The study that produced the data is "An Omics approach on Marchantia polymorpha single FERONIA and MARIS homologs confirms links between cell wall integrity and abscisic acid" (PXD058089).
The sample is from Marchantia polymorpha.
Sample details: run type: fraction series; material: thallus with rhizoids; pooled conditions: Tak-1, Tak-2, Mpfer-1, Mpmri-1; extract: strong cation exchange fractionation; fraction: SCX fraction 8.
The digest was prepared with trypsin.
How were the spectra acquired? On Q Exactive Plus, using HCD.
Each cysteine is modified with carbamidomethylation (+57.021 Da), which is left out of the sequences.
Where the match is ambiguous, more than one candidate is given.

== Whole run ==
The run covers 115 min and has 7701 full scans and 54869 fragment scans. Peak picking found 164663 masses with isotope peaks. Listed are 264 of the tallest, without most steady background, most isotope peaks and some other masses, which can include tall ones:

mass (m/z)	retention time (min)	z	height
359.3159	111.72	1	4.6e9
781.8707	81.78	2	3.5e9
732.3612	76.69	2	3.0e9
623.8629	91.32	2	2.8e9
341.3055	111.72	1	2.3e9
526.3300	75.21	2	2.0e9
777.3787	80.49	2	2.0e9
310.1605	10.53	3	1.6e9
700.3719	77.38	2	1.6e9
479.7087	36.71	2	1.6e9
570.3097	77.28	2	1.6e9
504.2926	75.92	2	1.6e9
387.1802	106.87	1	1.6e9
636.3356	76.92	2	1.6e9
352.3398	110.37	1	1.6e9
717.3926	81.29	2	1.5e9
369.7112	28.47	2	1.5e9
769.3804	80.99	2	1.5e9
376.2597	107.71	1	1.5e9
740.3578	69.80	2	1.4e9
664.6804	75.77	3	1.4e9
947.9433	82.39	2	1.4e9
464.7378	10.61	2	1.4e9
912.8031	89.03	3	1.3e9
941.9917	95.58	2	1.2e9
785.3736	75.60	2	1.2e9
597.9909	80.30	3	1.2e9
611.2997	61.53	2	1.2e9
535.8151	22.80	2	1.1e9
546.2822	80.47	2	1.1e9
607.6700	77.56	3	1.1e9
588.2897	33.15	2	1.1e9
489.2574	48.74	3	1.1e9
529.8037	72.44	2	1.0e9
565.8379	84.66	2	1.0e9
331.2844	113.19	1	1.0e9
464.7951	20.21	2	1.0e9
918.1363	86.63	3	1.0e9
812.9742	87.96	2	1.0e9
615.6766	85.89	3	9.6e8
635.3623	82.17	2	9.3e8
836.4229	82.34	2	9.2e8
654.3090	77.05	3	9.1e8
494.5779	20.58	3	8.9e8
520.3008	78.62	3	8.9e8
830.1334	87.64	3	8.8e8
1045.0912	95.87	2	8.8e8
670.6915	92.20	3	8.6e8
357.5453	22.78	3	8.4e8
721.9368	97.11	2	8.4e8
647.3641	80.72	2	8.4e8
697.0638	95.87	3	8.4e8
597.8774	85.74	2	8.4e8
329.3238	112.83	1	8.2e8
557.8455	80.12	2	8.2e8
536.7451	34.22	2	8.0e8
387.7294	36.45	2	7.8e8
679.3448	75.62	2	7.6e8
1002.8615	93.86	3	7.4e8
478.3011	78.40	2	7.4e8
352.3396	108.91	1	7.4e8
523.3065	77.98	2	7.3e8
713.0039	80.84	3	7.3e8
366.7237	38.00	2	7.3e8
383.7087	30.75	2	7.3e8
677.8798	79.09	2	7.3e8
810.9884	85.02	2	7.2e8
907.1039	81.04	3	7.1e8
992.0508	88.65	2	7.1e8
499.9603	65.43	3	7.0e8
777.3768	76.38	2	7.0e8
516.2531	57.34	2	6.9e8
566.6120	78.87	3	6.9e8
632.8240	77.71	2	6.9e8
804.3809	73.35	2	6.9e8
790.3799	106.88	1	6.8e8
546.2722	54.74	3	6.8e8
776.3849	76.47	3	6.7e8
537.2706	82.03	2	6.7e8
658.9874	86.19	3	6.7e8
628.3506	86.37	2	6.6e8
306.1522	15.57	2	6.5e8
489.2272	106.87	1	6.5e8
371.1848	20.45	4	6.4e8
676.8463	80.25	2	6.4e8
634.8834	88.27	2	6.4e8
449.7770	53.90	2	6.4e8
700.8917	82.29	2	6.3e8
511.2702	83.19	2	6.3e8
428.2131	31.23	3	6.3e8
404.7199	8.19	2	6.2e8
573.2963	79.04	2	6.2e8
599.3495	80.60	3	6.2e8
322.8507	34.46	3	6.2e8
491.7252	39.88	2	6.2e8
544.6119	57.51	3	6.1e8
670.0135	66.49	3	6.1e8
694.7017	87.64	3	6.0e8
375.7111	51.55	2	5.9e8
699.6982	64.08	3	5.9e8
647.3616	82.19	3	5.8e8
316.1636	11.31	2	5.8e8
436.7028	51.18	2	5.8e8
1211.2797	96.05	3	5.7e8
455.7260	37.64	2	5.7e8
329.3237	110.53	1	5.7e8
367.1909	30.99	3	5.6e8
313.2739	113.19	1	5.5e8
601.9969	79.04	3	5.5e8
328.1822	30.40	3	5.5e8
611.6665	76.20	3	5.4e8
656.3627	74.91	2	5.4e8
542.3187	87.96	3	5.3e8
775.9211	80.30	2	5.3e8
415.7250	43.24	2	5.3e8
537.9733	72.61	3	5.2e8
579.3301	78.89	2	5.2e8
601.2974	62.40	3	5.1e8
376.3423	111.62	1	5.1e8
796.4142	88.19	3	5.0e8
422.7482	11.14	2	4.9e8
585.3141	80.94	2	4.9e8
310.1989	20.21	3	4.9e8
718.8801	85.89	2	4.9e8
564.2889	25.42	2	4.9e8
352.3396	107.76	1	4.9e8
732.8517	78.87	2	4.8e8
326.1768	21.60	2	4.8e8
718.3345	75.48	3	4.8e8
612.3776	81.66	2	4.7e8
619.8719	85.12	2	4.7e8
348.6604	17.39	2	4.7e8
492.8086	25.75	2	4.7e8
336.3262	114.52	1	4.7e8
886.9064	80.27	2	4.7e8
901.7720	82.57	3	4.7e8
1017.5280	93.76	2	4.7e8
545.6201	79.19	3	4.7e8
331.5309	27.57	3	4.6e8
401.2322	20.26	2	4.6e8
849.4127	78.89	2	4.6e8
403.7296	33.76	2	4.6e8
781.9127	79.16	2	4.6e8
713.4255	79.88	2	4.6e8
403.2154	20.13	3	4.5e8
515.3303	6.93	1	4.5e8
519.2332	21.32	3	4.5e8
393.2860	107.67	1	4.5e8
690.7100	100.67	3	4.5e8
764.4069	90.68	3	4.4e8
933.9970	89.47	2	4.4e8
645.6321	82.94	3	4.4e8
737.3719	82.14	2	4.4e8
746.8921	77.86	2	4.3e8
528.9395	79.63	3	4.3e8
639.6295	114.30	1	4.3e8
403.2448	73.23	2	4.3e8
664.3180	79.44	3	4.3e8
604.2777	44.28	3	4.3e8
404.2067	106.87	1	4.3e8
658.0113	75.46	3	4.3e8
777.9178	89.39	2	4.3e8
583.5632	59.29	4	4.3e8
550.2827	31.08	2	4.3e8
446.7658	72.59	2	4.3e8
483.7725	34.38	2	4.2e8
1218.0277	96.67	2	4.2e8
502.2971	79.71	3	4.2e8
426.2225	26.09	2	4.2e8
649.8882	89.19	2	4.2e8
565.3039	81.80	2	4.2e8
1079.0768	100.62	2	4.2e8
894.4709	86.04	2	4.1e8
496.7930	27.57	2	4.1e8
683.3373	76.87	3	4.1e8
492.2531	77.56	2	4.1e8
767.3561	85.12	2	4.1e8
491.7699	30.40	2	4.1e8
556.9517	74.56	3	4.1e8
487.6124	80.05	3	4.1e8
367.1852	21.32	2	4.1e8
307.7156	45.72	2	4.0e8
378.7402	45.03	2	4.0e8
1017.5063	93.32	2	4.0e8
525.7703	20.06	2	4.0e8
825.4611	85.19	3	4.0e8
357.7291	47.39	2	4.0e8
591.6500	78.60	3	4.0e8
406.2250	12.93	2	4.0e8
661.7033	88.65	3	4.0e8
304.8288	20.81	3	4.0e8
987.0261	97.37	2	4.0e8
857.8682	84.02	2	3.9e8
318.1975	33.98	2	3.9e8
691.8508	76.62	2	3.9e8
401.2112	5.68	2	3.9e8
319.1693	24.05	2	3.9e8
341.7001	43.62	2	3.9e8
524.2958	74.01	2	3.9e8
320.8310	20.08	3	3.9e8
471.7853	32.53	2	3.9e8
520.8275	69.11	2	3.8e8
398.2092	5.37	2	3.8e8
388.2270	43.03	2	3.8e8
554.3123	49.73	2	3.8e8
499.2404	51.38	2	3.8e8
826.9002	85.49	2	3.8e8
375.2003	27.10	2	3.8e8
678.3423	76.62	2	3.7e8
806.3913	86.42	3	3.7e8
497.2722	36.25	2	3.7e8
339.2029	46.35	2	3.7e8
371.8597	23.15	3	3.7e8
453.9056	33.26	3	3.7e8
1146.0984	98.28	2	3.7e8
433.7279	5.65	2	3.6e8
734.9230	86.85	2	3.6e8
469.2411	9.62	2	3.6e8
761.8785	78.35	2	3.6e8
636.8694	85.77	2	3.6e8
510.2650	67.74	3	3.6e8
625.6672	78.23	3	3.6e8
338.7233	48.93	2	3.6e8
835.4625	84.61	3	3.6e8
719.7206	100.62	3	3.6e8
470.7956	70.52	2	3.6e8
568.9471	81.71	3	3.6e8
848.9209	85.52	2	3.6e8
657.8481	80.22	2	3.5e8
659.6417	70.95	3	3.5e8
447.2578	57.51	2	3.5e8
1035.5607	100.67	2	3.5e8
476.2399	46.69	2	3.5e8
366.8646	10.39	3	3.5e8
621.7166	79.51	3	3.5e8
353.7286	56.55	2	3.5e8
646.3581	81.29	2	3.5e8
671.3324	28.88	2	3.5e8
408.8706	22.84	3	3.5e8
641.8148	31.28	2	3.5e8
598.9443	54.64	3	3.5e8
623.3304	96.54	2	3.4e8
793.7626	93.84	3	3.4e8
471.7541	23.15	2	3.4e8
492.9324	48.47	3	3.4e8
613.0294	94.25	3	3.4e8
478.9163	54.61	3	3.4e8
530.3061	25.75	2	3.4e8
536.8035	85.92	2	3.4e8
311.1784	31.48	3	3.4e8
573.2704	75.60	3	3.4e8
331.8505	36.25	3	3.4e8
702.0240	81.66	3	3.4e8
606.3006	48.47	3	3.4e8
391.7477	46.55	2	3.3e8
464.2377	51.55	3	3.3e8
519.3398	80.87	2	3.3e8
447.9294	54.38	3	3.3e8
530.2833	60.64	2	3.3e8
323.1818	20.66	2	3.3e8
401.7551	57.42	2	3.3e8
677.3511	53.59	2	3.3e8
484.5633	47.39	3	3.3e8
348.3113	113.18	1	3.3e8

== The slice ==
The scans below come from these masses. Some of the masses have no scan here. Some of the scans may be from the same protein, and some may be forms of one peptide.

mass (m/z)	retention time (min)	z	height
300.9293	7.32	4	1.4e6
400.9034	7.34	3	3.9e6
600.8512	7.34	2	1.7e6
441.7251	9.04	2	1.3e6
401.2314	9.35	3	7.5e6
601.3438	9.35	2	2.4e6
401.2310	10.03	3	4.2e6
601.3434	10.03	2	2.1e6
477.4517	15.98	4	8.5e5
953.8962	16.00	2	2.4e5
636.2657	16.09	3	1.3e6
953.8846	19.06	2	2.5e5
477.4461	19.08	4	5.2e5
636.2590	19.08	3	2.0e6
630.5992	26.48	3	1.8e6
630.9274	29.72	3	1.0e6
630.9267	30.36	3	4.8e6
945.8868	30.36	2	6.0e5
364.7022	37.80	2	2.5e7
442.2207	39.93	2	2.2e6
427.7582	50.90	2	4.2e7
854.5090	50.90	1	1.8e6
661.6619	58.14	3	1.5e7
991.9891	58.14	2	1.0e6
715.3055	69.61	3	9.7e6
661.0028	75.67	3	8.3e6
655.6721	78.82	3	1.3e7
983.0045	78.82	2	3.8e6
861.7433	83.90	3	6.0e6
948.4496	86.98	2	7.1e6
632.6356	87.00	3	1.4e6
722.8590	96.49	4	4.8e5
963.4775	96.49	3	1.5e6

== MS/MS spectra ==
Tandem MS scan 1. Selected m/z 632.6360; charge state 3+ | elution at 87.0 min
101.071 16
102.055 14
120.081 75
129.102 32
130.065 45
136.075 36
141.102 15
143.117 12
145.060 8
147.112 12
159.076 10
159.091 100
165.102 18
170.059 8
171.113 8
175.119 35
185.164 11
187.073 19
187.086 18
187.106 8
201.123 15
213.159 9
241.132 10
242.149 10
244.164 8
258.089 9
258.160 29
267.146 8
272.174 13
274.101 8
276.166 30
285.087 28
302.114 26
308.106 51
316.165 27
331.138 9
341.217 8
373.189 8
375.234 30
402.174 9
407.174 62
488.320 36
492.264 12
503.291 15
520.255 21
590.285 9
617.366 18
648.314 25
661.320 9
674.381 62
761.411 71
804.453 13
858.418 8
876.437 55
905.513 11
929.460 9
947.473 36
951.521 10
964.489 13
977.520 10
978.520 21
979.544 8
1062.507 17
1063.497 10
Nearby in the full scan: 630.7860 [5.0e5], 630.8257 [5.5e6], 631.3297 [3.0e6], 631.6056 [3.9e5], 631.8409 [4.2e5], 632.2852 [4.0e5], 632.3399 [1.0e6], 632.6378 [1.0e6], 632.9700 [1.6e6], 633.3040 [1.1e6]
Sequences that fit:
  FCVLQWDADSGELVTR (prob. 0.99)
Ion assignments:
175.119  y1+
276.166  y2+
375.234  y3+
488.320  y4+
617.366  y5+
674.381  y6+
761.411  y7+
876.437  y8+
947.473  y9+
1062.507  y10+
308.106  b2+
407.174  b3+
520.255  b4+
648.314  b5+
258.160  y2-H2O+
858.418  y8-H2O+
929.460  y9-H2O+
492.264  a4+
145.060  internal SG
159.076  internal DA-CO
185.164  internal VL-CO
187.073  internal DA
201.123  internal VT
213.159  internal VL
242.149  internal LQ
274.101  internal ADS
302.114  internal WD
341.217  internal VLQ
373.189  internal CVL
101.071  imm(Q)
102.055  imm(E)
120.081  imm(F)
159.091  imm(W)

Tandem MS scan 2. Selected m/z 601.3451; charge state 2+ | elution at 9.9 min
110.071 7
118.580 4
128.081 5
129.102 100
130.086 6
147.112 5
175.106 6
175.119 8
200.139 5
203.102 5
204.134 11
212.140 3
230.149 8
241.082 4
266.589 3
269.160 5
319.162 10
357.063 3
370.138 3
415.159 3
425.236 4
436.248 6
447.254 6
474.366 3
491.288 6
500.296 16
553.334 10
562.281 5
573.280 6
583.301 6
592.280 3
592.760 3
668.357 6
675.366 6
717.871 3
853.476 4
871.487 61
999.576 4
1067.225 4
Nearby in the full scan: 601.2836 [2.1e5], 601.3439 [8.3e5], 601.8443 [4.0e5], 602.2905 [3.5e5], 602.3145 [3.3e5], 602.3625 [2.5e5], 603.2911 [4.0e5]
Sequences that fit:
  TTKPVLDKN[+0.9840]GK (prob. 0.99)
Ion assignments:
147.112  y1+
204.134  y2+
319.162  y3+
447.254  y4+
562.281  y5+
675.366  y6+
871.487  y8+
436.248  y8++
999.576  y9+
500.296  y9++
203.102  b2+
129.102  y1-H2O+
130.086  y1-NH3+
853.476  y8-H2O+
491.288  y9-H2O++
175.106  a2+
212.140  internal TK-H2O
230.149  internal TK
425.236  internal PVLD
553.334  internal PVLDK
668.357  internal PVLDKN[+0.9840]

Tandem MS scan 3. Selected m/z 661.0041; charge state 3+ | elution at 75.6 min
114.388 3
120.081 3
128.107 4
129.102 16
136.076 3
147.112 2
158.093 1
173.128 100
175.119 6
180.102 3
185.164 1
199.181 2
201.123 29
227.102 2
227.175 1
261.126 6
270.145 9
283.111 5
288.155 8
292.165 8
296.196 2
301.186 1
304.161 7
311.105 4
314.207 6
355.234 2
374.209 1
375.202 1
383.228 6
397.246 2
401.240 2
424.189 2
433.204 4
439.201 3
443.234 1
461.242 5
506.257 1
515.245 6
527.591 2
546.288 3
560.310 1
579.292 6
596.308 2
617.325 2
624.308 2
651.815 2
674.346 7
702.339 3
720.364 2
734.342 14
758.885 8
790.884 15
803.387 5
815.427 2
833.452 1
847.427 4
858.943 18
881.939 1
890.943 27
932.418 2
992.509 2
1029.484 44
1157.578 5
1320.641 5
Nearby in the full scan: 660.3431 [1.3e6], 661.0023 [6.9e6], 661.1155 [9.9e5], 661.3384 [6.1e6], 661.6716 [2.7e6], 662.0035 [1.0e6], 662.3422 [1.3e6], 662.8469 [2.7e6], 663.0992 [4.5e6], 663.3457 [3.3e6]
Sequences that fit:
  SISLLM[+15.9949]YKPEEGAIEER (prob. 0.99)
Ion assignments:
175.119  y1+
304.161  y2+
433.204  y3+
546.288  y4+
617.325  y5+
674.346  y6+
803.387  y7+
1029.484  y9+
515.245  y9++
1157.578  y10+
579.292  y10++
1320.641  y11+
734.342  y12++
790.884  y13++
847.427  y14++
890.943  y15++
201.123  b2+
288.155  b3+
401.240  b4+
158.093  y1-NH3+
651.815  y11-H2O++
702.339  y12-CH4SO++
758.885  y13-CH4SO++
815.427  y14-CH4SO++
858.943  y15-CH4SO++
881.939  y15-H2O++
270.145  b3-H2O+
383.228  b4-H2O+
173.128  a2+
199.181  internal LL-CO
227.102  internal PE
227.175  internal LL
261.126  internal LM[+15.9949]
283.111  internal M[+15.9949]Y-CO
292.165  internal YK
296.196  internal ISL-H2O
311.105  internal M[+15.9949]Y
314.207  internal ISL
374.209  internal LLM[+15.9949]
424.189  internal LM[+15.9949]Y
439.201  internal M[+15.9949]YK
461.242  internal SLLM[+15.9949]
136.076  imm(Y)

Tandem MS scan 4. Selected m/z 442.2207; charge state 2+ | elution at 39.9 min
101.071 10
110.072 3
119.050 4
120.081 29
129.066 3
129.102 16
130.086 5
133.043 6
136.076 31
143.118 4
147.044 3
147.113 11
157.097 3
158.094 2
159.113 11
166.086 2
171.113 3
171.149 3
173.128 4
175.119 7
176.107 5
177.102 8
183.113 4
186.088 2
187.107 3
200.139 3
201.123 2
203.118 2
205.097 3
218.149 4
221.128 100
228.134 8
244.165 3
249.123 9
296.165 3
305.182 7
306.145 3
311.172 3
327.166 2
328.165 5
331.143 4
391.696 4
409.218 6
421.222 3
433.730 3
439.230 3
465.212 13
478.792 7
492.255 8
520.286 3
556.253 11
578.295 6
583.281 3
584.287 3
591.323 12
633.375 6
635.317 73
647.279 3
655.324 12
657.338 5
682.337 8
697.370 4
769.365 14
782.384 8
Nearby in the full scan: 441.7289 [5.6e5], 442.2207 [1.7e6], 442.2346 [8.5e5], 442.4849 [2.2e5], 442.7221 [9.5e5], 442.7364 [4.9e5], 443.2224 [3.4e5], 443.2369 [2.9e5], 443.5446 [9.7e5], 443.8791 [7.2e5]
Sequences that fit:
  TFGLCSAK (prob. 0.99)
Ion assignments:
147.113  y1+
218.149  y2+
305.182  y3+
465.212  y4+
578.295  y5+
635.317  y6+
782.384  y7+
391.696  y7++
249.123  b2+
306.145  b3+
129.102  y1-H2O+
130.086  y1-NH3+
200.139  y2-H2O+
201.123  y2-NH3+
221.128  a2+
143.118  internal GL-CO
171.113  internal GL
177.102  internal FG-CO
205.097  internal FG
331.143  internal GLC
120.081  imm(F)
133.043  imm(C(cam))

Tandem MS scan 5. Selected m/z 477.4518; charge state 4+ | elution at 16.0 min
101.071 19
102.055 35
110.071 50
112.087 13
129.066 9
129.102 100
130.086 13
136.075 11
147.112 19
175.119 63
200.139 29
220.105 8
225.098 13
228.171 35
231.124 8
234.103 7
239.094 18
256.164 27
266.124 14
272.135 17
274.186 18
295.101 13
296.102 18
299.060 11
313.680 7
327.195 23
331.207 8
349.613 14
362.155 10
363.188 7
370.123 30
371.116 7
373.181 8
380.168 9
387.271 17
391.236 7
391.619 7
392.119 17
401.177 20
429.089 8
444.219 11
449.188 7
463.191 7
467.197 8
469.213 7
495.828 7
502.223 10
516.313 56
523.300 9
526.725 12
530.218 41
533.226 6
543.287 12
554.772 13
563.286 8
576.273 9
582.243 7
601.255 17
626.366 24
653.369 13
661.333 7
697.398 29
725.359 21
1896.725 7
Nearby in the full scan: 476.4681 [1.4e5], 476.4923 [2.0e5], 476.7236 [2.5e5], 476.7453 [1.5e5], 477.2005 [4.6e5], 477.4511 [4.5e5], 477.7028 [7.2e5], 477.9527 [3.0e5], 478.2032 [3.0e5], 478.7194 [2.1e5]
Sequences that fit:
  HQNSSNGEDM[+15.9949]ESHYVR selected as M+1 (prob. 0.98)
Ion assignments:
175.119  y1+
274.186  y2+
661.333  y5+
469.213  y7++
526.725  y8++
266.124  b2+
380.168  b3+
467.197  b4+
234.103  b4++
582.243  y9-H2O++
362.155  b3-H2O+
449.188  b4-H2O+
225.098  b4-H2O++
101.071  imm(Q)
102.055  imm(E)
110.071  imm(H)
112.087  imm(R-NH3)
136.075  imm(Y)

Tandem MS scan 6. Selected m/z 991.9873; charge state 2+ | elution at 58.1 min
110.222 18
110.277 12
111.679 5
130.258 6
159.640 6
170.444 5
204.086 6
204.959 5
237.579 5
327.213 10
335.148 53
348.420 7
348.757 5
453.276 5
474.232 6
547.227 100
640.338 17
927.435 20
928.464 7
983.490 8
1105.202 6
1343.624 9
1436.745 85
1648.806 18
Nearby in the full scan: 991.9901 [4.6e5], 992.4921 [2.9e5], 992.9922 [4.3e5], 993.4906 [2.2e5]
Sequences that fit:
  IGRPTDNGQIGIVDPDCR (prob. 0.60)
  something else (prob. 0.40)
Ion assignments:
335.148  y2+
547.227  y4+
1343.624  y12+
327.213  b3+
640.338  b6+
1436.745  b14+

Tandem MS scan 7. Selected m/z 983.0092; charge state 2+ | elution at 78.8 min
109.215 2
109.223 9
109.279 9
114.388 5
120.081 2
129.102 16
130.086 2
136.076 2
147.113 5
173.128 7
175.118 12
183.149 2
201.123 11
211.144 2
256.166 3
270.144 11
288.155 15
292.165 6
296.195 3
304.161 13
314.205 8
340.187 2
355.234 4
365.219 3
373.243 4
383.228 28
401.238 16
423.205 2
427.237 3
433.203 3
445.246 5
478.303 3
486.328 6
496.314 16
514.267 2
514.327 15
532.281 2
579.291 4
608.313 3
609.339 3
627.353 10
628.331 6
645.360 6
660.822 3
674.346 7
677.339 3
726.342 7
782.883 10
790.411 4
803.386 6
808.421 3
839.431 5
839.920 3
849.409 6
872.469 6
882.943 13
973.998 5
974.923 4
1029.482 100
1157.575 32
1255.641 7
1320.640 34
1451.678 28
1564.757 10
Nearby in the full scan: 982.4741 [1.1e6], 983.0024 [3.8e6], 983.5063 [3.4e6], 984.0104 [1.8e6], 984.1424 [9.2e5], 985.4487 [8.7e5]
Relative to scan 3, the neutral mass is about 15.99 Da lighter. Shared peaks include scan 3's y2+, y3+, y6+, y7+, y9+, y10+, y10++ and y11+. Shifted by that mass, divided by the ion's charge: that scan's y12++ to 726.342, y13++ to 782.883, y14++ to 839.431, y15++ to 882.943.
Sequences that fit:
  SISLLMYKPEEGAIEER (prob. 0.90)
Ion assignments:
175.118  y1+
304.161  y2+
433.203  y3+
674.346  y6+
803.386  y7+
1029.482  y9+
1157.575  y10+
579.291  y10++
1320.640  y11+
660.822  y11++
1451.678  y12+
726.342  y12++
1564.757  y13+
782.883  y13++
839.431  y14++
882.943  y15++
201.123  b2+
288.155  b3+
401.238  b4+
514.327  b5+
645.360  b6+
808.421  b7+
270.144  b3-H2O+
383.228  b4-H2O+
496.314  b5-H2O+
627.353  b6-H2O+
790.411  b7-H2O+
173.128  a2+
373.243  a4+
486.328  a5+
973.998  precursor-H2O++
292.165  internal YK
296.195  internal ISL-H2O
314.205  internal ISL
423.205  internal MYK
445.246  internal SLLM
136.076  imm(Y)

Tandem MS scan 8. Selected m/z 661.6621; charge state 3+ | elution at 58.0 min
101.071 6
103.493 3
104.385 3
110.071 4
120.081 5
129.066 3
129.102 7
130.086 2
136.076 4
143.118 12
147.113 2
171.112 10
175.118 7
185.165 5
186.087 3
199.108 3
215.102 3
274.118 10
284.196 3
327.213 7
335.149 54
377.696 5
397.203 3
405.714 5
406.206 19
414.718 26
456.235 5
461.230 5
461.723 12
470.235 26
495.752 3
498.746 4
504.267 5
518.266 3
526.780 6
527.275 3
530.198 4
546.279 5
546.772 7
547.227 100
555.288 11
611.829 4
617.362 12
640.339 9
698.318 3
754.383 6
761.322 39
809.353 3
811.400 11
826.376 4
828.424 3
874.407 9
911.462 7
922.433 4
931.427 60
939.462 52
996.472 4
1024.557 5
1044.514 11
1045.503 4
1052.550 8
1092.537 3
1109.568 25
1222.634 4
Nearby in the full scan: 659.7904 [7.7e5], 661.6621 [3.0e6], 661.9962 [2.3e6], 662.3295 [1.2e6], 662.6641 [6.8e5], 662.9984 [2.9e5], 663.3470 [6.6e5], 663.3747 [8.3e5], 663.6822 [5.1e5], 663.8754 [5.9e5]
Sequences that fit:
  IGRPTDNGQIGIVDPDCR (prob. 0.99)
Ion assignments:
175.118  y1+
335.149  y2+
547.227  y4+
274.118  y4++
761.322  y6+
874.407  y7+
931.427  y8+
1044.514  y9+
171.112  b2+
327.213  b3+
640.339  b6+
754.383  b7+
377.696  b7++
811.400  b8+
406.206  b8++
939.462  b9+
470.235  b9++
1052.550  b10+
526.780  b10++
1109.568  b11+
555.288  b11++
611.829  b12++
530.198  y4-NH3+
397.203  b8-H2O++
922.433  b9-NH3+
461.230  b9-H2O++
461.723  b9-NH3++
518.266  b10-NH3++
1092.537  b11-NH3+
546.279  b11-H2O++
546.772  b11-NH3++
143.118  a2+
911.462  a9+
1024.557  a10+
186.087  internal GQ
199.108  internal PT
215.102  internal VD
284.196  internal IGI
101.071  imm(Q)

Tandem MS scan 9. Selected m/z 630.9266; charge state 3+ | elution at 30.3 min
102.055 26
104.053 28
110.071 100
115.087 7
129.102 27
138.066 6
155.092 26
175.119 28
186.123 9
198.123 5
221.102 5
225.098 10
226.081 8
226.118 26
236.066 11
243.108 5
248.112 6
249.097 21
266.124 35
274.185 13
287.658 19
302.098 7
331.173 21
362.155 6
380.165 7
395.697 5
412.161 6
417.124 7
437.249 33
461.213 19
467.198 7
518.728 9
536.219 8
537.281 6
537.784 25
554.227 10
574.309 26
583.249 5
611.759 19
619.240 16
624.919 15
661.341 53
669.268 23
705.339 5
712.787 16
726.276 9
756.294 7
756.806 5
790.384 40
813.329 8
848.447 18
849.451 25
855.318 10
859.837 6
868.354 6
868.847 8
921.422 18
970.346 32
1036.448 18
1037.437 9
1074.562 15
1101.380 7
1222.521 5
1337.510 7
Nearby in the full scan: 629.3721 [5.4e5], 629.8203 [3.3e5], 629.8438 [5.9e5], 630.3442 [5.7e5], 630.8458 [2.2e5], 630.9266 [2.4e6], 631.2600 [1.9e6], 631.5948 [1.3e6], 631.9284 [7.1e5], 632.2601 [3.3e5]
Sequences that fit:
  HQNSSN[+0.9840]GEDMESHYVR (prob. 0.99)
Ion assignments:
175.119  y1+
274.185  y2+
437.249  y3+
574.309  y4+
287.658  y4++
661.341  y5+
331.173  y5++
790.384  y6+
395.697  y6++
921.422  y7+
461.213  y7++
1036.448  y8+
518.728  y8++
583.249  y9++
1222.521  y10+
611.759  y10++
712.787  y12++
756.294  y13++
813.329  y14++
266.124  b2+
380.165  b3+
467.198  b4+
554.227  b5+
726.276  b7+
855.318  b8+
970.346  b9+
1101.380  b10+
868.354  y15-H2O++
868.847  y15-NH3++
248.112  b2-H2O+
249.097  b2-NH3+
362.155  b3-H2O+
225.098  b4-H2O++
536.219  b5-H2O+
624.919  precursor-H2O+++
243.108  internal QN
302.098  internal N[+0.9840]GE
417.124  internal N[+0.9840]GED
102.055  imm(E)
104.053  imm(M)
110.071  imm(H)

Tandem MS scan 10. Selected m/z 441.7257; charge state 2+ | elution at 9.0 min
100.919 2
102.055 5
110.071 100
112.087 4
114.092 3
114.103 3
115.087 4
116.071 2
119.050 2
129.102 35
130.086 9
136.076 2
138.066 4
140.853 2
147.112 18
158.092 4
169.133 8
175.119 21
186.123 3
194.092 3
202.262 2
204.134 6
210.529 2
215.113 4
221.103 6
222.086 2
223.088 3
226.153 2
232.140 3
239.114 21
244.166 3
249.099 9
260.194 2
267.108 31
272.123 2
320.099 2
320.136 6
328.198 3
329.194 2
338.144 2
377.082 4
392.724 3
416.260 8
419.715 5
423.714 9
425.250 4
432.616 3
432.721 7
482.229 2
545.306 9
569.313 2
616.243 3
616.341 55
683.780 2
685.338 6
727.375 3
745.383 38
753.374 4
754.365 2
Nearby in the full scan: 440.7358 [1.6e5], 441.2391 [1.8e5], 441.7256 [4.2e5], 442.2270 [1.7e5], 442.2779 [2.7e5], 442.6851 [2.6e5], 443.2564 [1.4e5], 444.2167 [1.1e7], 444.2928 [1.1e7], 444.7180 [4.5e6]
Sequences that fit:
  HEAEALGR (prob. 0.99)
Ion assignments:
175.119  y1+
232.140  y2+
416.260  y4+
545.306  y5+
616.341  y6+
745.383  y7+
267.108  b2+
338.144  b3+
158.092  y1-NH3+
215.113  y2-NH3+
328.198  y3-NH3+
727.375  y7-H2O+
249.099  b2-H2O+
320.136  b3-H2O+
239.114  a2+
432.721  precursor-H2O++
272.123  internal AEA
102.055  imm(E)
110.071  imm(H)
112.087  imm(R-NH3)

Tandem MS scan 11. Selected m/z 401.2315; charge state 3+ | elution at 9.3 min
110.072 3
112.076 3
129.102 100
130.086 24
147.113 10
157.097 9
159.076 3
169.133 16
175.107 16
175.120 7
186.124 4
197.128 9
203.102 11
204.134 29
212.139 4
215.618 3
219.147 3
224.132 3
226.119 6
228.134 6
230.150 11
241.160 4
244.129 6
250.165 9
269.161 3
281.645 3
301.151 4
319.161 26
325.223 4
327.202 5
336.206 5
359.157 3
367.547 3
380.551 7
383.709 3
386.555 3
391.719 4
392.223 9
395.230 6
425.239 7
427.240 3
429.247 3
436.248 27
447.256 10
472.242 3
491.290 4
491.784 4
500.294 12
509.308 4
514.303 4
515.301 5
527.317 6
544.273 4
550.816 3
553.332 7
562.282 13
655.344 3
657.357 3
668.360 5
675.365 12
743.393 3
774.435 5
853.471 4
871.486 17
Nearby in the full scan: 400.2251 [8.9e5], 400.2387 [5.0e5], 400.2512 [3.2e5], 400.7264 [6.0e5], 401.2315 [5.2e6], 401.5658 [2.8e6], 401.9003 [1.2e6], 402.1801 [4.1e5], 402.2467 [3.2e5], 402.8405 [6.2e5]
The same neutral mass as scan 2, in a different charge state. Recurring here: that scan's y2+, y3+, y4+, y5+, y6+, y8+, y8++ and y9++.
Sequences that fit:
  TTKPVLDKN[+0.9840]GK (prob. 0.99)
Ion assignments:
147.113  y1+
204.134  y2+
319.161  y3+
447.256  y4+
224.132  y4++
562.282  y5+
281.645  y5++
675.365  y6+
774.435  y7+
871.486  y8+
436.248  y8++
500.294  y9++
550.816  y10++
367.547  y10+++
203.102  b2+
527.317  b5+
129.102  y1-H2O+
130.086  y1-NH3+
186.124  y2-H2O+
301.151  y3-H2O+
429.247  y4-H2O+
215.618  y4-NH3++
544.273  y5-H2O+
657.357  y6-H2O+
853.471  y8-H2O+
427.240  y8-H2O++
491.290  y9-H2O++
491.784  y9-NH3++
157.097  b3-H2O++
509.308  b5-H2O+
175.107  a2+
395.230  precursor-H2O+++
169.133  internal PV-CO
197.128  internal PV
212.139  internal TK-H2O
230.150  internal TK
244.129  internal DK
325.223  internal KPV
327.202  internal TKP
359.157  internal DKN[+0.9840]
425.239  internal PVLD
472.242  internal LDKN[+0.9840]
553.332  internal PVLDK
668.360  internal PVLDKN[+0.9840]

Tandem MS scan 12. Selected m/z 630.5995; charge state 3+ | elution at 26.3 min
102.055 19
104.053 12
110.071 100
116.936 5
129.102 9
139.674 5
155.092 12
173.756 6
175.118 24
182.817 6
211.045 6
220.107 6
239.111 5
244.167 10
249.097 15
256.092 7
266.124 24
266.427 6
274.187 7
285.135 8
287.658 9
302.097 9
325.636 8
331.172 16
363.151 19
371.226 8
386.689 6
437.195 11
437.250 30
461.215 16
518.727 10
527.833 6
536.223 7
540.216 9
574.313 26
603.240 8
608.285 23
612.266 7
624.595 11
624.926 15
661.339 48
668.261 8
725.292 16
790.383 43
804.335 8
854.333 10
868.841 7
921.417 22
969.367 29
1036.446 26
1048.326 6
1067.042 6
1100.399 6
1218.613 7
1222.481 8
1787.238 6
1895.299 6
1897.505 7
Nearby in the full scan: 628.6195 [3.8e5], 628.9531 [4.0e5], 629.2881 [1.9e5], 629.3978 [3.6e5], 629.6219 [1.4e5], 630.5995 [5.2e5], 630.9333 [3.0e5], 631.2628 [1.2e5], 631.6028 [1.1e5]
Relative to scan 9, the neutral mass is about 0.98 Da lighter. Shared peaks include scan 9's y4++, y5+, y5++, y6+, y7+, y7++, y8+ and y8++. Shifted by that mass: that scan's b7+ to 725.292, b8+ to 854.333, b9+ to 969.367, b10+ to 1100.399.
Sequences that fit:
  HQNSSNGEDMESHYVR (prob. 0.99)
Ion assignments:
175.118  y1+
274.187  y2+
437.250  y3+
574.313  y4+
287.658  y4++
661.339  y5+
331.172  y5++
790.383  y6+
921.417  y7+
461.215  y7++
1036.446  y8+
518.727  y8++
266.124  b2+
725.292  b7+
363.151  b7++
854.333  b8+
969.367  b9+
1100.399  b10+
386.689  y6-H2O++
603.240  y10-NH3++
249.097  b2-NH3+
536.223  b5-H2O+
325.636  b6-H2O++
624.595  precursor-H2O+++
624.926  precursor-NH3+++
302.097  internal GED
102.055  imm(E)
104.053  imm(M)
110.071  imm(H)

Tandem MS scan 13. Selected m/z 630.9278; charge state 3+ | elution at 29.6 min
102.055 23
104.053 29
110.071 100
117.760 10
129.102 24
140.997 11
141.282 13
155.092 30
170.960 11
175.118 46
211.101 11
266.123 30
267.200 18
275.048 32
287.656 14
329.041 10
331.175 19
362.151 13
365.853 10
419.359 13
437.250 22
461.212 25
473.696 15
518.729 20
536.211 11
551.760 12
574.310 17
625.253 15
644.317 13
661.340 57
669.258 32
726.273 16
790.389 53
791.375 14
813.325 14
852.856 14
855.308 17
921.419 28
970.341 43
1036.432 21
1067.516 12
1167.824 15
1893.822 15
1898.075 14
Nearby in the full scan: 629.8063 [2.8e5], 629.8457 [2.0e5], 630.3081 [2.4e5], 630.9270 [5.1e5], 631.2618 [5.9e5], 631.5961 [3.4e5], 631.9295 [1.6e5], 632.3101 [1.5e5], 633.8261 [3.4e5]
Same precursor as scan 9. Recurring here: that scan's y5+, y5++, y6+, y7+, y7++, y8+, y8++ and y14++.
Sequences that fit:
  HQNSSN[+0.9840]GEDMESHYVR (prob. 0.95)
Ion assignments:
175.118  y1+
437.250  y3+
574.310  y4+
287.656  y4++
661.340  y5+
331.175  y5++
790.389  y6+
921.419  y7+
461.212  y7++
1036.432  y8+
518.729  y8++
813.325  y14++
266.123  b2+
669.258  b6+
726.273  b7+
855.308  b8+
970.341  b9+
644.317  y5-NH3+
362.151  b3-H2O+
536.211  b5-H2O+
625.253  precursor-NH3+++
102.055  imm(E)
104.053  imm(M)
110.071  imm(H)

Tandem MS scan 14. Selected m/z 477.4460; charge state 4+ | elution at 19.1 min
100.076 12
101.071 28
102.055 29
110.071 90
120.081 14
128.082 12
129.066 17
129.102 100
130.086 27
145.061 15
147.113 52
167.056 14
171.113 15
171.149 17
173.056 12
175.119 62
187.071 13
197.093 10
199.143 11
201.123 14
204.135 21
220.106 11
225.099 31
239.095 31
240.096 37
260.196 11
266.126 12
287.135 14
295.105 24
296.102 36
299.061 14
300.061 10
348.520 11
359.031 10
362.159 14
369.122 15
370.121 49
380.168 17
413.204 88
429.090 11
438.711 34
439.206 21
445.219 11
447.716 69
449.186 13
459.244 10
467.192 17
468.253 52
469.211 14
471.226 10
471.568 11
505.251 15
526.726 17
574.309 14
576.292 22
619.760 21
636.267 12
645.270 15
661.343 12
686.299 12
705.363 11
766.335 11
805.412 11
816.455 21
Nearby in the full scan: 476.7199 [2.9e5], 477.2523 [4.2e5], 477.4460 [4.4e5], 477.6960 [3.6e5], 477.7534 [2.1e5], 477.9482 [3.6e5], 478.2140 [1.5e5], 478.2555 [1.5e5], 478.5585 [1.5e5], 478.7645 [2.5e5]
Against scan 13, the neutral mass is about 15.99 Da heavier. The peaks in common include that scan's b2+, y1+, y4+ and y5+. Shifted by that mass, divided by the ion's charge: that scan's y7++ to 469.211, y8++ to 526.726.
Sequences that fit:
  HQNSSN[+0.9840]GEDM[+15.9949]ESHYVR (prob. 0.90)
Ion assignments:
175.119  y1+
574.309  y4+
661.343  y5+
469.211  y7++
526.726  y8++
619.760  y10++
266.126  b2+
380.168  b3+
467.192  b4+
362.159  b3-H2O+
449.186  b4-H2O+
225.099  b4-H2O++
439.206  a4+
101.071  imm(Q)
102.055  imm(E)
110.071  imm(H)

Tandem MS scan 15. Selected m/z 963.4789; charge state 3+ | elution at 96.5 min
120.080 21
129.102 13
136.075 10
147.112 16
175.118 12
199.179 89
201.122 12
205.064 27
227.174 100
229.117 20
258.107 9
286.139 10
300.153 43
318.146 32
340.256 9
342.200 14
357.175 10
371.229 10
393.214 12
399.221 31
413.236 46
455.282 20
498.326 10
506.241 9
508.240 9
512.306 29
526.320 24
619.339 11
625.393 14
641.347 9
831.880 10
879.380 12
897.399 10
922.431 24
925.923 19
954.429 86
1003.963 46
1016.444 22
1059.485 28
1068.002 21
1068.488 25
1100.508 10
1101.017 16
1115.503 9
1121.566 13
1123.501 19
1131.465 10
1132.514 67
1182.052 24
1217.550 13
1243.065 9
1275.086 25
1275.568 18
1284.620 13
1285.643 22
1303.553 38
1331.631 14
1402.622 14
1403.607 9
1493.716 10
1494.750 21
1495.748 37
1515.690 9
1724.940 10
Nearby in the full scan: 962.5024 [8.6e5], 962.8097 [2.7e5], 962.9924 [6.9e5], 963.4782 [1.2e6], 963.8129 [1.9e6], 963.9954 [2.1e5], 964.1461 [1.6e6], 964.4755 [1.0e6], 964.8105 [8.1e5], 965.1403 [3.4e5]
Sequences that fit:
  IILDAVEQVGGMFLVTADHGNAEDM[+15.9949]VK (prob. 0.99)
Ion assignments:
147.112  y1+
393.214  y3+
508.240  y4+
879.380  y8+
1016.444  y9+
1131.465  y10+
1303.553  y12+
1402.622  y13+
1515.690  y14+
831.880  y15++
897.399  y16++
925.923  y17++
954.429  y18++
1003.963  y19++
1068.002  y20++
1132.514  y21++
1182.052  y22++
1217.550  y23++
1275.086  y24++
1331.631  y25++
227.174  b2+
340.256  b3+
455.282  b4+
526.320  b5+
625.393  b6+
129.102  y1-H2O+
922.431  y18-CH4SO++
1059.485  y20-NH3++
1100.508  y21-CH4SO++
1123.501  y21-H2O++
199.179  a2+
498.326  a5+
201.122  internal VT
229.117  internal LD
258.107  internal EQ
286.139  internal DAV
300.153  internal LDA
342.200  internal ILD
357.175  internal VEQ
399.221  internal LDAV
413.236  internal ILDA
120.080  imm(F)
1101.017  y21-CH4SO++ isotope

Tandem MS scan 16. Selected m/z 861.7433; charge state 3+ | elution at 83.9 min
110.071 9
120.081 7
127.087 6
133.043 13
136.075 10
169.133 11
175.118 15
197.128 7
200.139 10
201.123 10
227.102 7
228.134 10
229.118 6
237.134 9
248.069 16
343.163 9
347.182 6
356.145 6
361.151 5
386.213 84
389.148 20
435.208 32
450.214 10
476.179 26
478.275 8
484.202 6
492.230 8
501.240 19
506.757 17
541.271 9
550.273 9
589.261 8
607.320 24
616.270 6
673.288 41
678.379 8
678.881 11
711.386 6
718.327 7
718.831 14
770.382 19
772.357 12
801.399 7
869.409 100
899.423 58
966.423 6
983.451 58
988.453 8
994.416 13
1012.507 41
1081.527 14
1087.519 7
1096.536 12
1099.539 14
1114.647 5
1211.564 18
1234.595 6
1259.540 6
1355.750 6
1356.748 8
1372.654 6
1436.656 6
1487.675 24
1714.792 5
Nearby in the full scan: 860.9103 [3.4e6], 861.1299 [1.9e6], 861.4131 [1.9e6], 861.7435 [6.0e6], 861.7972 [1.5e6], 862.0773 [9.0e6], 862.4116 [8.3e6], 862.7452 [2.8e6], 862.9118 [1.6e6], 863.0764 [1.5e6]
Sequences that fit:
  HVQLEYEISCLDINPVGDDPNR (prob. 0.99)
Ion assignments:
175.118  y1+
386.213  y3+
501.240  y4+
616.270  y5+
673.288  y6+
772.357  y7+
869.409  y8+
435.208  y8++
983.451  y9+
492.230  y9++
1096.536  y10+
1211.564  y11+
237.134  b2+
478.275  b4+
607.320  b5+
770.382  b6+
899.423  b7+
450.214  b7++
1012.507  b8+
506.757  b8++
1099.539  b9+
550.273  b9++
1372.654  b11+
1487.675  b12+
1714.792  b14+
966.423  y9-NH3+
347.182  b3-H2O+
1081.527  b9-H2O+
541.271  b9-H2O++
169.133  internal PV-CO
197.128  internal PV
201.123  internal IS
229.118  internal LD
248.069  internal SC
361.151  internal ISC
389.148  internal CLD
476.179  internal SCLD
484.202  internal PVGDD
110.071  imm(H)
133.043  imm(C(cam))
136.075  imm(Y)
Probably co-isolated: NIDFFVNDAFGTAHR, charge 2, m/z 862.41; its peaks: b2+ 228.134, b3+ 343.163, y9+ 988.453, y10+ 1087.519, y11+ 1234.595

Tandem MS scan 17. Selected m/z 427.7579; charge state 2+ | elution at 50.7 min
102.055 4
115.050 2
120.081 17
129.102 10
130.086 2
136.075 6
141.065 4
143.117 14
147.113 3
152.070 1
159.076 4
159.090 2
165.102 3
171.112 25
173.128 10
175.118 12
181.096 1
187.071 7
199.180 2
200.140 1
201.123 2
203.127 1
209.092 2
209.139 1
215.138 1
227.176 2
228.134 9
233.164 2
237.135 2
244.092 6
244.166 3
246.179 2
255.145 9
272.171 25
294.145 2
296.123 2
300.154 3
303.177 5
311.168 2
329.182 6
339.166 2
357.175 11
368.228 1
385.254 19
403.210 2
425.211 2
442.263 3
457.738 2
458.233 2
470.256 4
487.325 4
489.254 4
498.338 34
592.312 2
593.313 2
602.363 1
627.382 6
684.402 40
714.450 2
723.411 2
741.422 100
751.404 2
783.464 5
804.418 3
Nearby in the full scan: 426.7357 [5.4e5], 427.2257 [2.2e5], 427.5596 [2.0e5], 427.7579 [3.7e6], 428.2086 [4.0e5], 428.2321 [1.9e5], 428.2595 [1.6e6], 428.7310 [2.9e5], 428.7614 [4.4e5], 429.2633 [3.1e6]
Sequences that fit:
  LGGEIIPR (prob. 0.98)
Ion assignments:
175.118  y1+
272.171  y2+
385.254  y3+
498.338  y4+
627.382  y5+
684.402  y6+
741.422  y7+
171.112  b2+
228.134  b3+
357.175  b4+
470.256  b5+
255.145  y2-NH3+
368.228  y3-NH3+
723.411  y7-H2O+
339.166  b4-H2O+
143.117  a2+
200.140  a3+
329.182  a4+
442.263  a5+
115.050  internal GG
159.076  internal GE-CO
187.071  internal GE
199.180  internal II-CO
227.176  internal II
244.092  internal GGE
300.154  internal GEI
102.055  imm(E)

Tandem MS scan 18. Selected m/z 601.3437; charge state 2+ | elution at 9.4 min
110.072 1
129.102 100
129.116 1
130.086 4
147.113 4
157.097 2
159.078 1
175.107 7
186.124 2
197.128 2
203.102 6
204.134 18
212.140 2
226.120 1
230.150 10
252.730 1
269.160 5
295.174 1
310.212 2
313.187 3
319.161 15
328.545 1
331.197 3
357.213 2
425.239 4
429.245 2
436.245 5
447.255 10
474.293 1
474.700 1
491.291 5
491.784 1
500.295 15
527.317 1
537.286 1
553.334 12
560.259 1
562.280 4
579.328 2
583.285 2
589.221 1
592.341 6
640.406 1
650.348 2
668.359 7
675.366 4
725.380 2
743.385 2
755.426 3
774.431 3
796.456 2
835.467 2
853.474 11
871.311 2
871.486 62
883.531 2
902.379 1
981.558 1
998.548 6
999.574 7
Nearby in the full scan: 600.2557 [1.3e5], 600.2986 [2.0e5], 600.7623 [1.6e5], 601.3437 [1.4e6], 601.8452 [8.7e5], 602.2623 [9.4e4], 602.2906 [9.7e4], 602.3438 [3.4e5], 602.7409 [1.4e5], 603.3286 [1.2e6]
The same neutral mass as scan 11, at another charge and at about the same time. Recurring here: scan 11's y3+, y4+, y5+, y6+, y7+, y8+, y8++ and y9++.
Sequences that fit:
  TTKPVLDKN[+0.9840]GK (prob. 0.99)
Ion assignments:
147.113  y1+
204.134  y2+
319.161  y3+
447.255  y4+
562.280  y5+
675.366  y6+
774.431  y7+
871.486  y8+
436.245  y8++
999.574  y9+
500.295  y9++
203.102  b2+
331.197  b3+
527.317  b5+
640.406  b6+
755.426  b7+
883.531  b8+
998.548  b9+
129.102  y1-H2O+
130.086  y1-NH3+
186.124  y2-H2O+
429.245  y4-H2O+
853.474  y8-H2O+
491.291  y9-H2O++
491.784  y9-NH3++
313.187  b3-H2O+
175.107  a2+
592.341  precursor-H2O++
197.128  internal PV
212.140  internal TK-H2O
230.150  internal TK
310.212  internal PVL
357.213  internal LDK
425.239  internal PVLD
553.334  internal PVLDK
668.359  internal PVLDKN[+0.9840]

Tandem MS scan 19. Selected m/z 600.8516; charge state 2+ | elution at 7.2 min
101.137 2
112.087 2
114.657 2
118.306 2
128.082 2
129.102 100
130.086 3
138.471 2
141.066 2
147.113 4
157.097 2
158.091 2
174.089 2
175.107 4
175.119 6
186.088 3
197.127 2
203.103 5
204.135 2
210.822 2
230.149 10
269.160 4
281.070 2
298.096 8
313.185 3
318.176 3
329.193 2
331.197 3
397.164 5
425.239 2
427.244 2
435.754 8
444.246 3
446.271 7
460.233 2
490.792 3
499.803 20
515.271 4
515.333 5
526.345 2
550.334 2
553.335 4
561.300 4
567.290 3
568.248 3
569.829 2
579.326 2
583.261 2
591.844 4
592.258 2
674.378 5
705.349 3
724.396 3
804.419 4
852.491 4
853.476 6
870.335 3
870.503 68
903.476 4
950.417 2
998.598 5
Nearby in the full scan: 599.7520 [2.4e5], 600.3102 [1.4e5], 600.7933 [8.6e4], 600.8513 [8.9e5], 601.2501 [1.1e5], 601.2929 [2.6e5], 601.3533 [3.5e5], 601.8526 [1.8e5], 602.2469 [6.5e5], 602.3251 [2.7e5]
Against scan 11, the neutral mass is about 0.98 Da lighter. Shared peaks include that scan's b2+, y1+ and y2+. Moved by the same mass: that scan's y3+ to 318.176, y4+ to 446.271, y5+ to 561.300, y6+ to 674.378, y8+ to 870.503.
Sequences that fit:
  TTKPVLDKNGK (prob. 0.99)
Ion assignments:
147.113  y1+
204.135  y2+
318.176  y3+
446.271  y4+
561.300  y5+
674.378  y6+
870.503  y8+
435.754  y8++
998.598  y9+
499.803  y9++
203.103  b2+
331.197  b3+
129.102  y1-H2O+
130.086  y1-NH3+
852.491  y8-H2O+
853.476  y8-NH3+
427.244  y8-NH3++
490.792  y9-H2O++
313.185  b3-H2O+
175.107  a2+
591.844  precursor-H2O++
197.127  internal PV
230.149  internal TK
425.239  internal PVLD
553.335  internal PVLDK

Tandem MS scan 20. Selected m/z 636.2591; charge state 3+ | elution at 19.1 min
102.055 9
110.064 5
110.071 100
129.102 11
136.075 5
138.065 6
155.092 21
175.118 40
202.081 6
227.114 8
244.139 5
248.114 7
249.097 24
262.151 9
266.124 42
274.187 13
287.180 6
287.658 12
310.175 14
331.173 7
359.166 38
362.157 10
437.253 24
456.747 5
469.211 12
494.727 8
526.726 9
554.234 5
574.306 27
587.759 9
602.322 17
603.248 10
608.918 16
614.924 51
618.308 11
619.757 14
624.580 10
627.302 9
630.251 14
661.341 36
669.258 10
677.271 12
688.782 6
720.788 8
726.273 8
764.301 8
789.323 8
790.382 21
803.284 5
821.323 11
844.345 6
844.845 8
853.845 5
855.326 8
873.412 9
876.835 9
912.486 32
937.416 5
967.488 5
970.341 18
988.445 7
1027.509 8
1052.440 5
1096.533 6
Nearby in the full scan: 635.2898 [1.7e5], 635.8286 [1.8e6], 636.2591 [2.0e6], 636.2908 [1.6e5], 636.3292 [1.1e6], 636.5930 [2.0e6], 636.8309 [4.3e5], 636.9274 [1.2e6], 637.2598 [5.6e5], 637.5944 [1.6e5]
The same neutral mass as scan 14, in a different charge state and at about the same time. Shared peaks include scan 14's b2+, y1+, y4+, y5+, y7++, y8++ and y10++.
Sequences that fit:
  HQNSSN[+0.9840]GEDM[+15.9949]ESHYVR (prob. 0.99)
Ion assignments:
175.118  y1+
274.187  y2+
437.253  y3+
574.306  y4+
287.658  y4++
661.341  y5+
331.173  y5++
790.382  y6+
937.416  y7+
469.211  y7++
1052.440  y8+
526.726  y8++
619.757  y10++
677.271  y11++
720.788  y12++
764.301  y13++
821.323  y14++
266.124  b2+
554.234  b5+
669.258  b6+
726.273  b7+
855.326  b8+
970.341  b9+
988.445  y8-CH4SO+
494.727  y8-CH4SO++
587.759  y10-CH4SO++
688.782  y12-CH4SO++
789.323  y14-CH4SO++
876.835  y15-NH3++
248.114  b2-H2O+
249.097  b2-NH3+
362.157  b3-H2O+
614.924  precursor-CH4SO+++
630.251  precursor-H2O+++
202.081  internal NS
102.055  imm(E)
110.071  imm(H)
136.075  imm(Y)

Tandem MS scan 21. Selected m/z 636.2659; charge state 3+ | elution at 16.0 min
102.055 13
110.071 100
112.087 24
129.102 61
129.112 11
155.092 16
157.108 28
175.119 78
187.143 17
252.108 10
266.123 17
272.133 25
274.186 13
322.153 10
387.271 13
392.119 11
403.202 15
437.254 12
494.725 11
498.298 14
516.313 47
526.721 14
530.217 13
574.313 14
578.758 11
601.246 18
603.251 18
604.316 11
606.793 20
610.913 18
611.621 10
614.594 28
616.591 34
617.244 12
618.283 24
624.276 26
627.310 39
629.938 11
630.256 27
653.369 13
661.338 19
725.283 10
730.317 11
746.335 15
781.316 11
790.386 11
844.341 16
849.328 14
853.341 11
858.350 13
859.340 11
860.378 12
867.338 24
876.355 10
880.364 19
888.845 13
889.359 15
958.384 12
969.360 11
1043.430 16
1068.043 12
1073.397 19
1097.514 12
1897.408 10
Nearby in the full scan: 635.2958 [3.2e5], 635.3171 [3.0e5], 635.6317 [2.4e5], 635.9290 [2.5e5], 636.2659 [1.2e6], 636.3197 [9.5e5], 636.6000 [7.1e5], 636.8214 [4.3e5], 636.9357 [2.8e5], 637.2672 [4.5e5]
Sequences that fit:
  HQNSSNGEDM[+15.9949]ESHYVR selected as M+1 (prob. 0.99)
Ion assignments:
175.119  y1+
274.186  y2+
437.254  y3+
574.313  y4+
661.338  y5+
790.386  y6+
526.721  y8++
266.123  b2+
725.283  b7+
969.360  b9+
157.108  y1-H2O+
494.725  y8-CH4SO++
876.355  y15-NH3++
614.594  precursor-CH4SO+++
629.938  precursor-H2O+++
630.256  precursor-NH3+++
102.055  imm(E)
110.071  imm(H)
112.087  imm(R-NH3)
129.112  imm(R)

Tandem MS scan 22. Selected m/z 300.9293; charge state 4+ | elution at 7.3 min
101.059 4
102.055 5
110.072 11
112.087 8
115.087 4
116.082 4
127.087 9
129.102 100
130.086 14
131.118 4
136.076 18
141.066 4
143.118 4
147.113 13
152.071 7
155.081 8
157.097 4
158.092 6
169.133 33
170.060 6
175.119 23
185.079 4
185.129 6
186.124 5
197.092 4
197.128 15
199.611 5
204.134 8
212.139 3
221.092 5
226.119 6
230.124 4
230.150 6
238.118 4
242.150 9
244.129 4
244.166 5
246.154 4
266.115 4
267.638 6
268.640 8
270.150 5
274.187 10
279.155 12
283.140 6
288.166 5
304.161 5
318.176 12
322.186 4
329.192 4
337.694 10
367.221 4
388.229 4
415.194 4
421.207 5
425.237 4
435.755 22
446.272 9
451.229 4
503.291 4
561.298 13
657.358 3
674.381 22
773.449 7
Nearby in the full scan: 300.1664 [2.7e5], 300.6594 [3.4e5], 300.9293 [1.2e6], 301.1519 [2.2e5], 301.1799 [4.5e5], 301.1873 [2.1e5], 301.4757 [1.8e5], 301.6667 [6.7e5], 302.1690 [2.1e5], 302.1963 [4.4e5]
Same neutral mass as scan 19, in a different charge state and at about the same time. The peaks in common include that scan's y1+, y2+, y3+, y4+, y5+, y6+ and y8++.
Sequences that fit:
  TTKPVLDKNGK (prob. 0.99)
Ion assignments:
147.113  y1+
204.134  y2+
318.176  y3+
446.272  y4+
561.298  y5+
674.381  y6+
337.694  y6++
773.449  y7+
435.755  y8++
367.221  y10+++
129.102  y1-H2O+
130.086  y1-NH3+
186.124  y2-H2O+
657.358  y6-NH3+
157.097  b3-H2O++
415.194  internal DKNG
425.237  internal PVLD

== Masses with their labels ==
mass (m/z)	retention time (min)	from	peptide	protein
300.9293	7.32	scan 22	TTKPVLDKNGK	phosphoglycerate mutase (2,3-diphosphoglycerate-independent) (A0A176WRA1)
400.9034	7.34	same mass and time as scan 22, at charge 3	TTKPVLDKNGK	phosphoglycerate mutase (2,3-diphosphoglycerate-independent) (A0A176WRA1)
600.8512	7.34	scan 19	TTKPVLDKNGK	phosphoglycerate mutase (2,3-diphosphoglycerate-independent) (A0A176WRA1)
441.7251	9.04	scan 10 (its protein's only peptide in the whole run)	HEAEALGR	non-specific serine/threonine protein kinase (A0A176VDI6) (rests on one peptide)
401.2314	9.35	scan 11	TTKPVLDKN[+0.9840]GK	phosphoglycerate mutase (2,3-diphosphoglycerate-independent) (A0A176WRA1)
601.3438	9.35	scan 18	TTKPVLDKN[+0.9840]GK	phosphoglycerate mutase (2,3-diphosphoglycerate-independent) (A0A176WRA1)
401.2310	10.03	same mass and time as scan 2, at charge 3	TTKPVLDKN[+0.9840]GK	phosphoglycerate mutase (2,3-diphosphoglycerate-independent) (A0A176WRA1)
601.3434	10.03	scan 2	TTKPVLDKN[+0.9840]GK	phosphoglycerate mutase (2,3-diphosphoglycerate-independent) (A0A176WRA1)
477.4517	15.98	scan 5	HQNSSNGEDM[+15.9949]ESHYVR selected as M+1	DNA damage-binding protein 1 (A0A176VZA6)
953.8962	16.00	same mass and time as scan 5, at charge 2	HQNSSNGEDM[+15.9949]ESHYVR selected as M+1	DNA damage-binding protein 1 (A0A176VZA6)
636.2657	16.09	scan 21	HQNSSNGEDM[+15.9949]ESHYVR selected as M+1	DNA damage-binding protein 1 (A0A176VZA6)
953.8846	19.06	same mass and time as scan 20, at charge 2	HQNSSN[+0.9840]GEDM[+15.9949]ESHYVR	DNA damage-binding protein 1 (A0A176VZA6)
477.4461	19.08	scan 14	HQNSSN[+0.9840]GEDM[+15.9949]ESHYVR	DNA damage-binding protein 1 (A0A176VZA6)
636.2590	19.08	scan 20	HQNSSN[+0.9840]GEDM[+15.9949]ESHYVR	DNA damage-binding protein 1 (A0A176VZA6)
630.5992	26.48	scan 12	HQNSSNGEDMESHYVR	DNA damage-binding protein 1 (A0A176VZA6)
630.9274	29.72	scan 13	HQNSSN[+0.9840]GEDMESHYVR	DNA damage-binding protein 1 (A0A176VZA6)
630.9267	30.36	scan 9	HQNSSN[+0.9840]GEDMESHYVR	DNA damage-binding protein 1 (A0A176VZA6)
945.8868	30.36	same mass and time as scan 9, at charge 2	HQNSSN[+0.9840]GEDMESHYVR	DNA damage-binding protein 1 (A0A176VZA6)
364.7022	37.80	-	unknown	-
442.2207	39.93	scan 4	TFGLCSAK	DNA damage-binding protein 1 (A0A176VZA6)
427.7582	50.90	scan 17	LGGEIIPR	DNA damage-binding protein 1 (A0A176VZA6)
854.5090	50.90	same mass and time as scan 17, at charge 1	LGGEIIPR	DNA damage-binding protein 1 (A0A176VZA6)
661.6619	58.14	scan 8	IGRPTDNGQIGIVDPDCR	DNA damage-binding protein 1 (A0A176VZA6)
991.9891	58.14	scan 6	IGRPTDNGQIGIVDPDCR (uncertain)	DNA damage-binding protein 1 (A0A176VZA6), if the peptide is right
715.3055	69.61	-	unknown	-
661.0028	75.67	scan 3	SISLLM[+15.9949]YKPEEGAIEER	DNA damage-binding protein 1 (A0A176VZA6)
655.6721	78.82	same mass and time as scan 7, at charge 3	SISLLMYKPEEGAIEER	DNA damage-binding protein 1 (A0A176VZA6)
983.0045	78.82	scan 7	SISLLMYKPEEGAIEER	DNA damage-binding protein 1 (A0A176VZA6)
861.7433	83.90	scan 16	HVQLEYEISCLDINPVGDDPNR	DNA damage-binding protein 1 (A0A176VZA6)
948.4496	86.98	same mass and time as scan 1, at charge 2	FCVLQWDADSGELVTR	DNA damage-binding protein 1 (A0A176VZA6)
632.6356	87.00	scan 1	FCVLQWDADSGELVTR	DNA damage-binding protein 1 (A0A176VZA6)
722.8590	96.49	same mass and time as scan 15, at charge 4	IILDAVEQVGGMFLVTADHGNAEDM[+15.9949]VK	phosphoglycerate mutase (2,3-diphosphoglycerate-independent) (A0A176WRA1)
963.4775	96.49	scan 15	IILDAVEQVGGMFLVTADHGNAEDM[+15.9949]VK	phosphoglycerate mutase (2,3-diphosphoglycerate-independent) (A0A176WRA1)

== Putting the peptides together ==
- Scans 1, 3, 4, 5, 7, 8, 9, 12, 13, 14, 16, 17, 20 and 21: 7 peptides of DNA damage-binding protein 1 (AXG93_2227s1070, A0A176VZA6). These scans cover residues 35-50, 59-76, 473-494, 524-531, 674-697 and 838-854 of its 1251 residues. Scan 6 may belong here too.
- Scans 2, 11, 15, 18, 19 and 22: 2 peptides of phosphoglycerate mutase (2,3-diphosphoglycerate-independent) (AXG93_2528s1830, A0A176WRA1). These scans cover residues 451-477 and 482-492 of its 567 residues.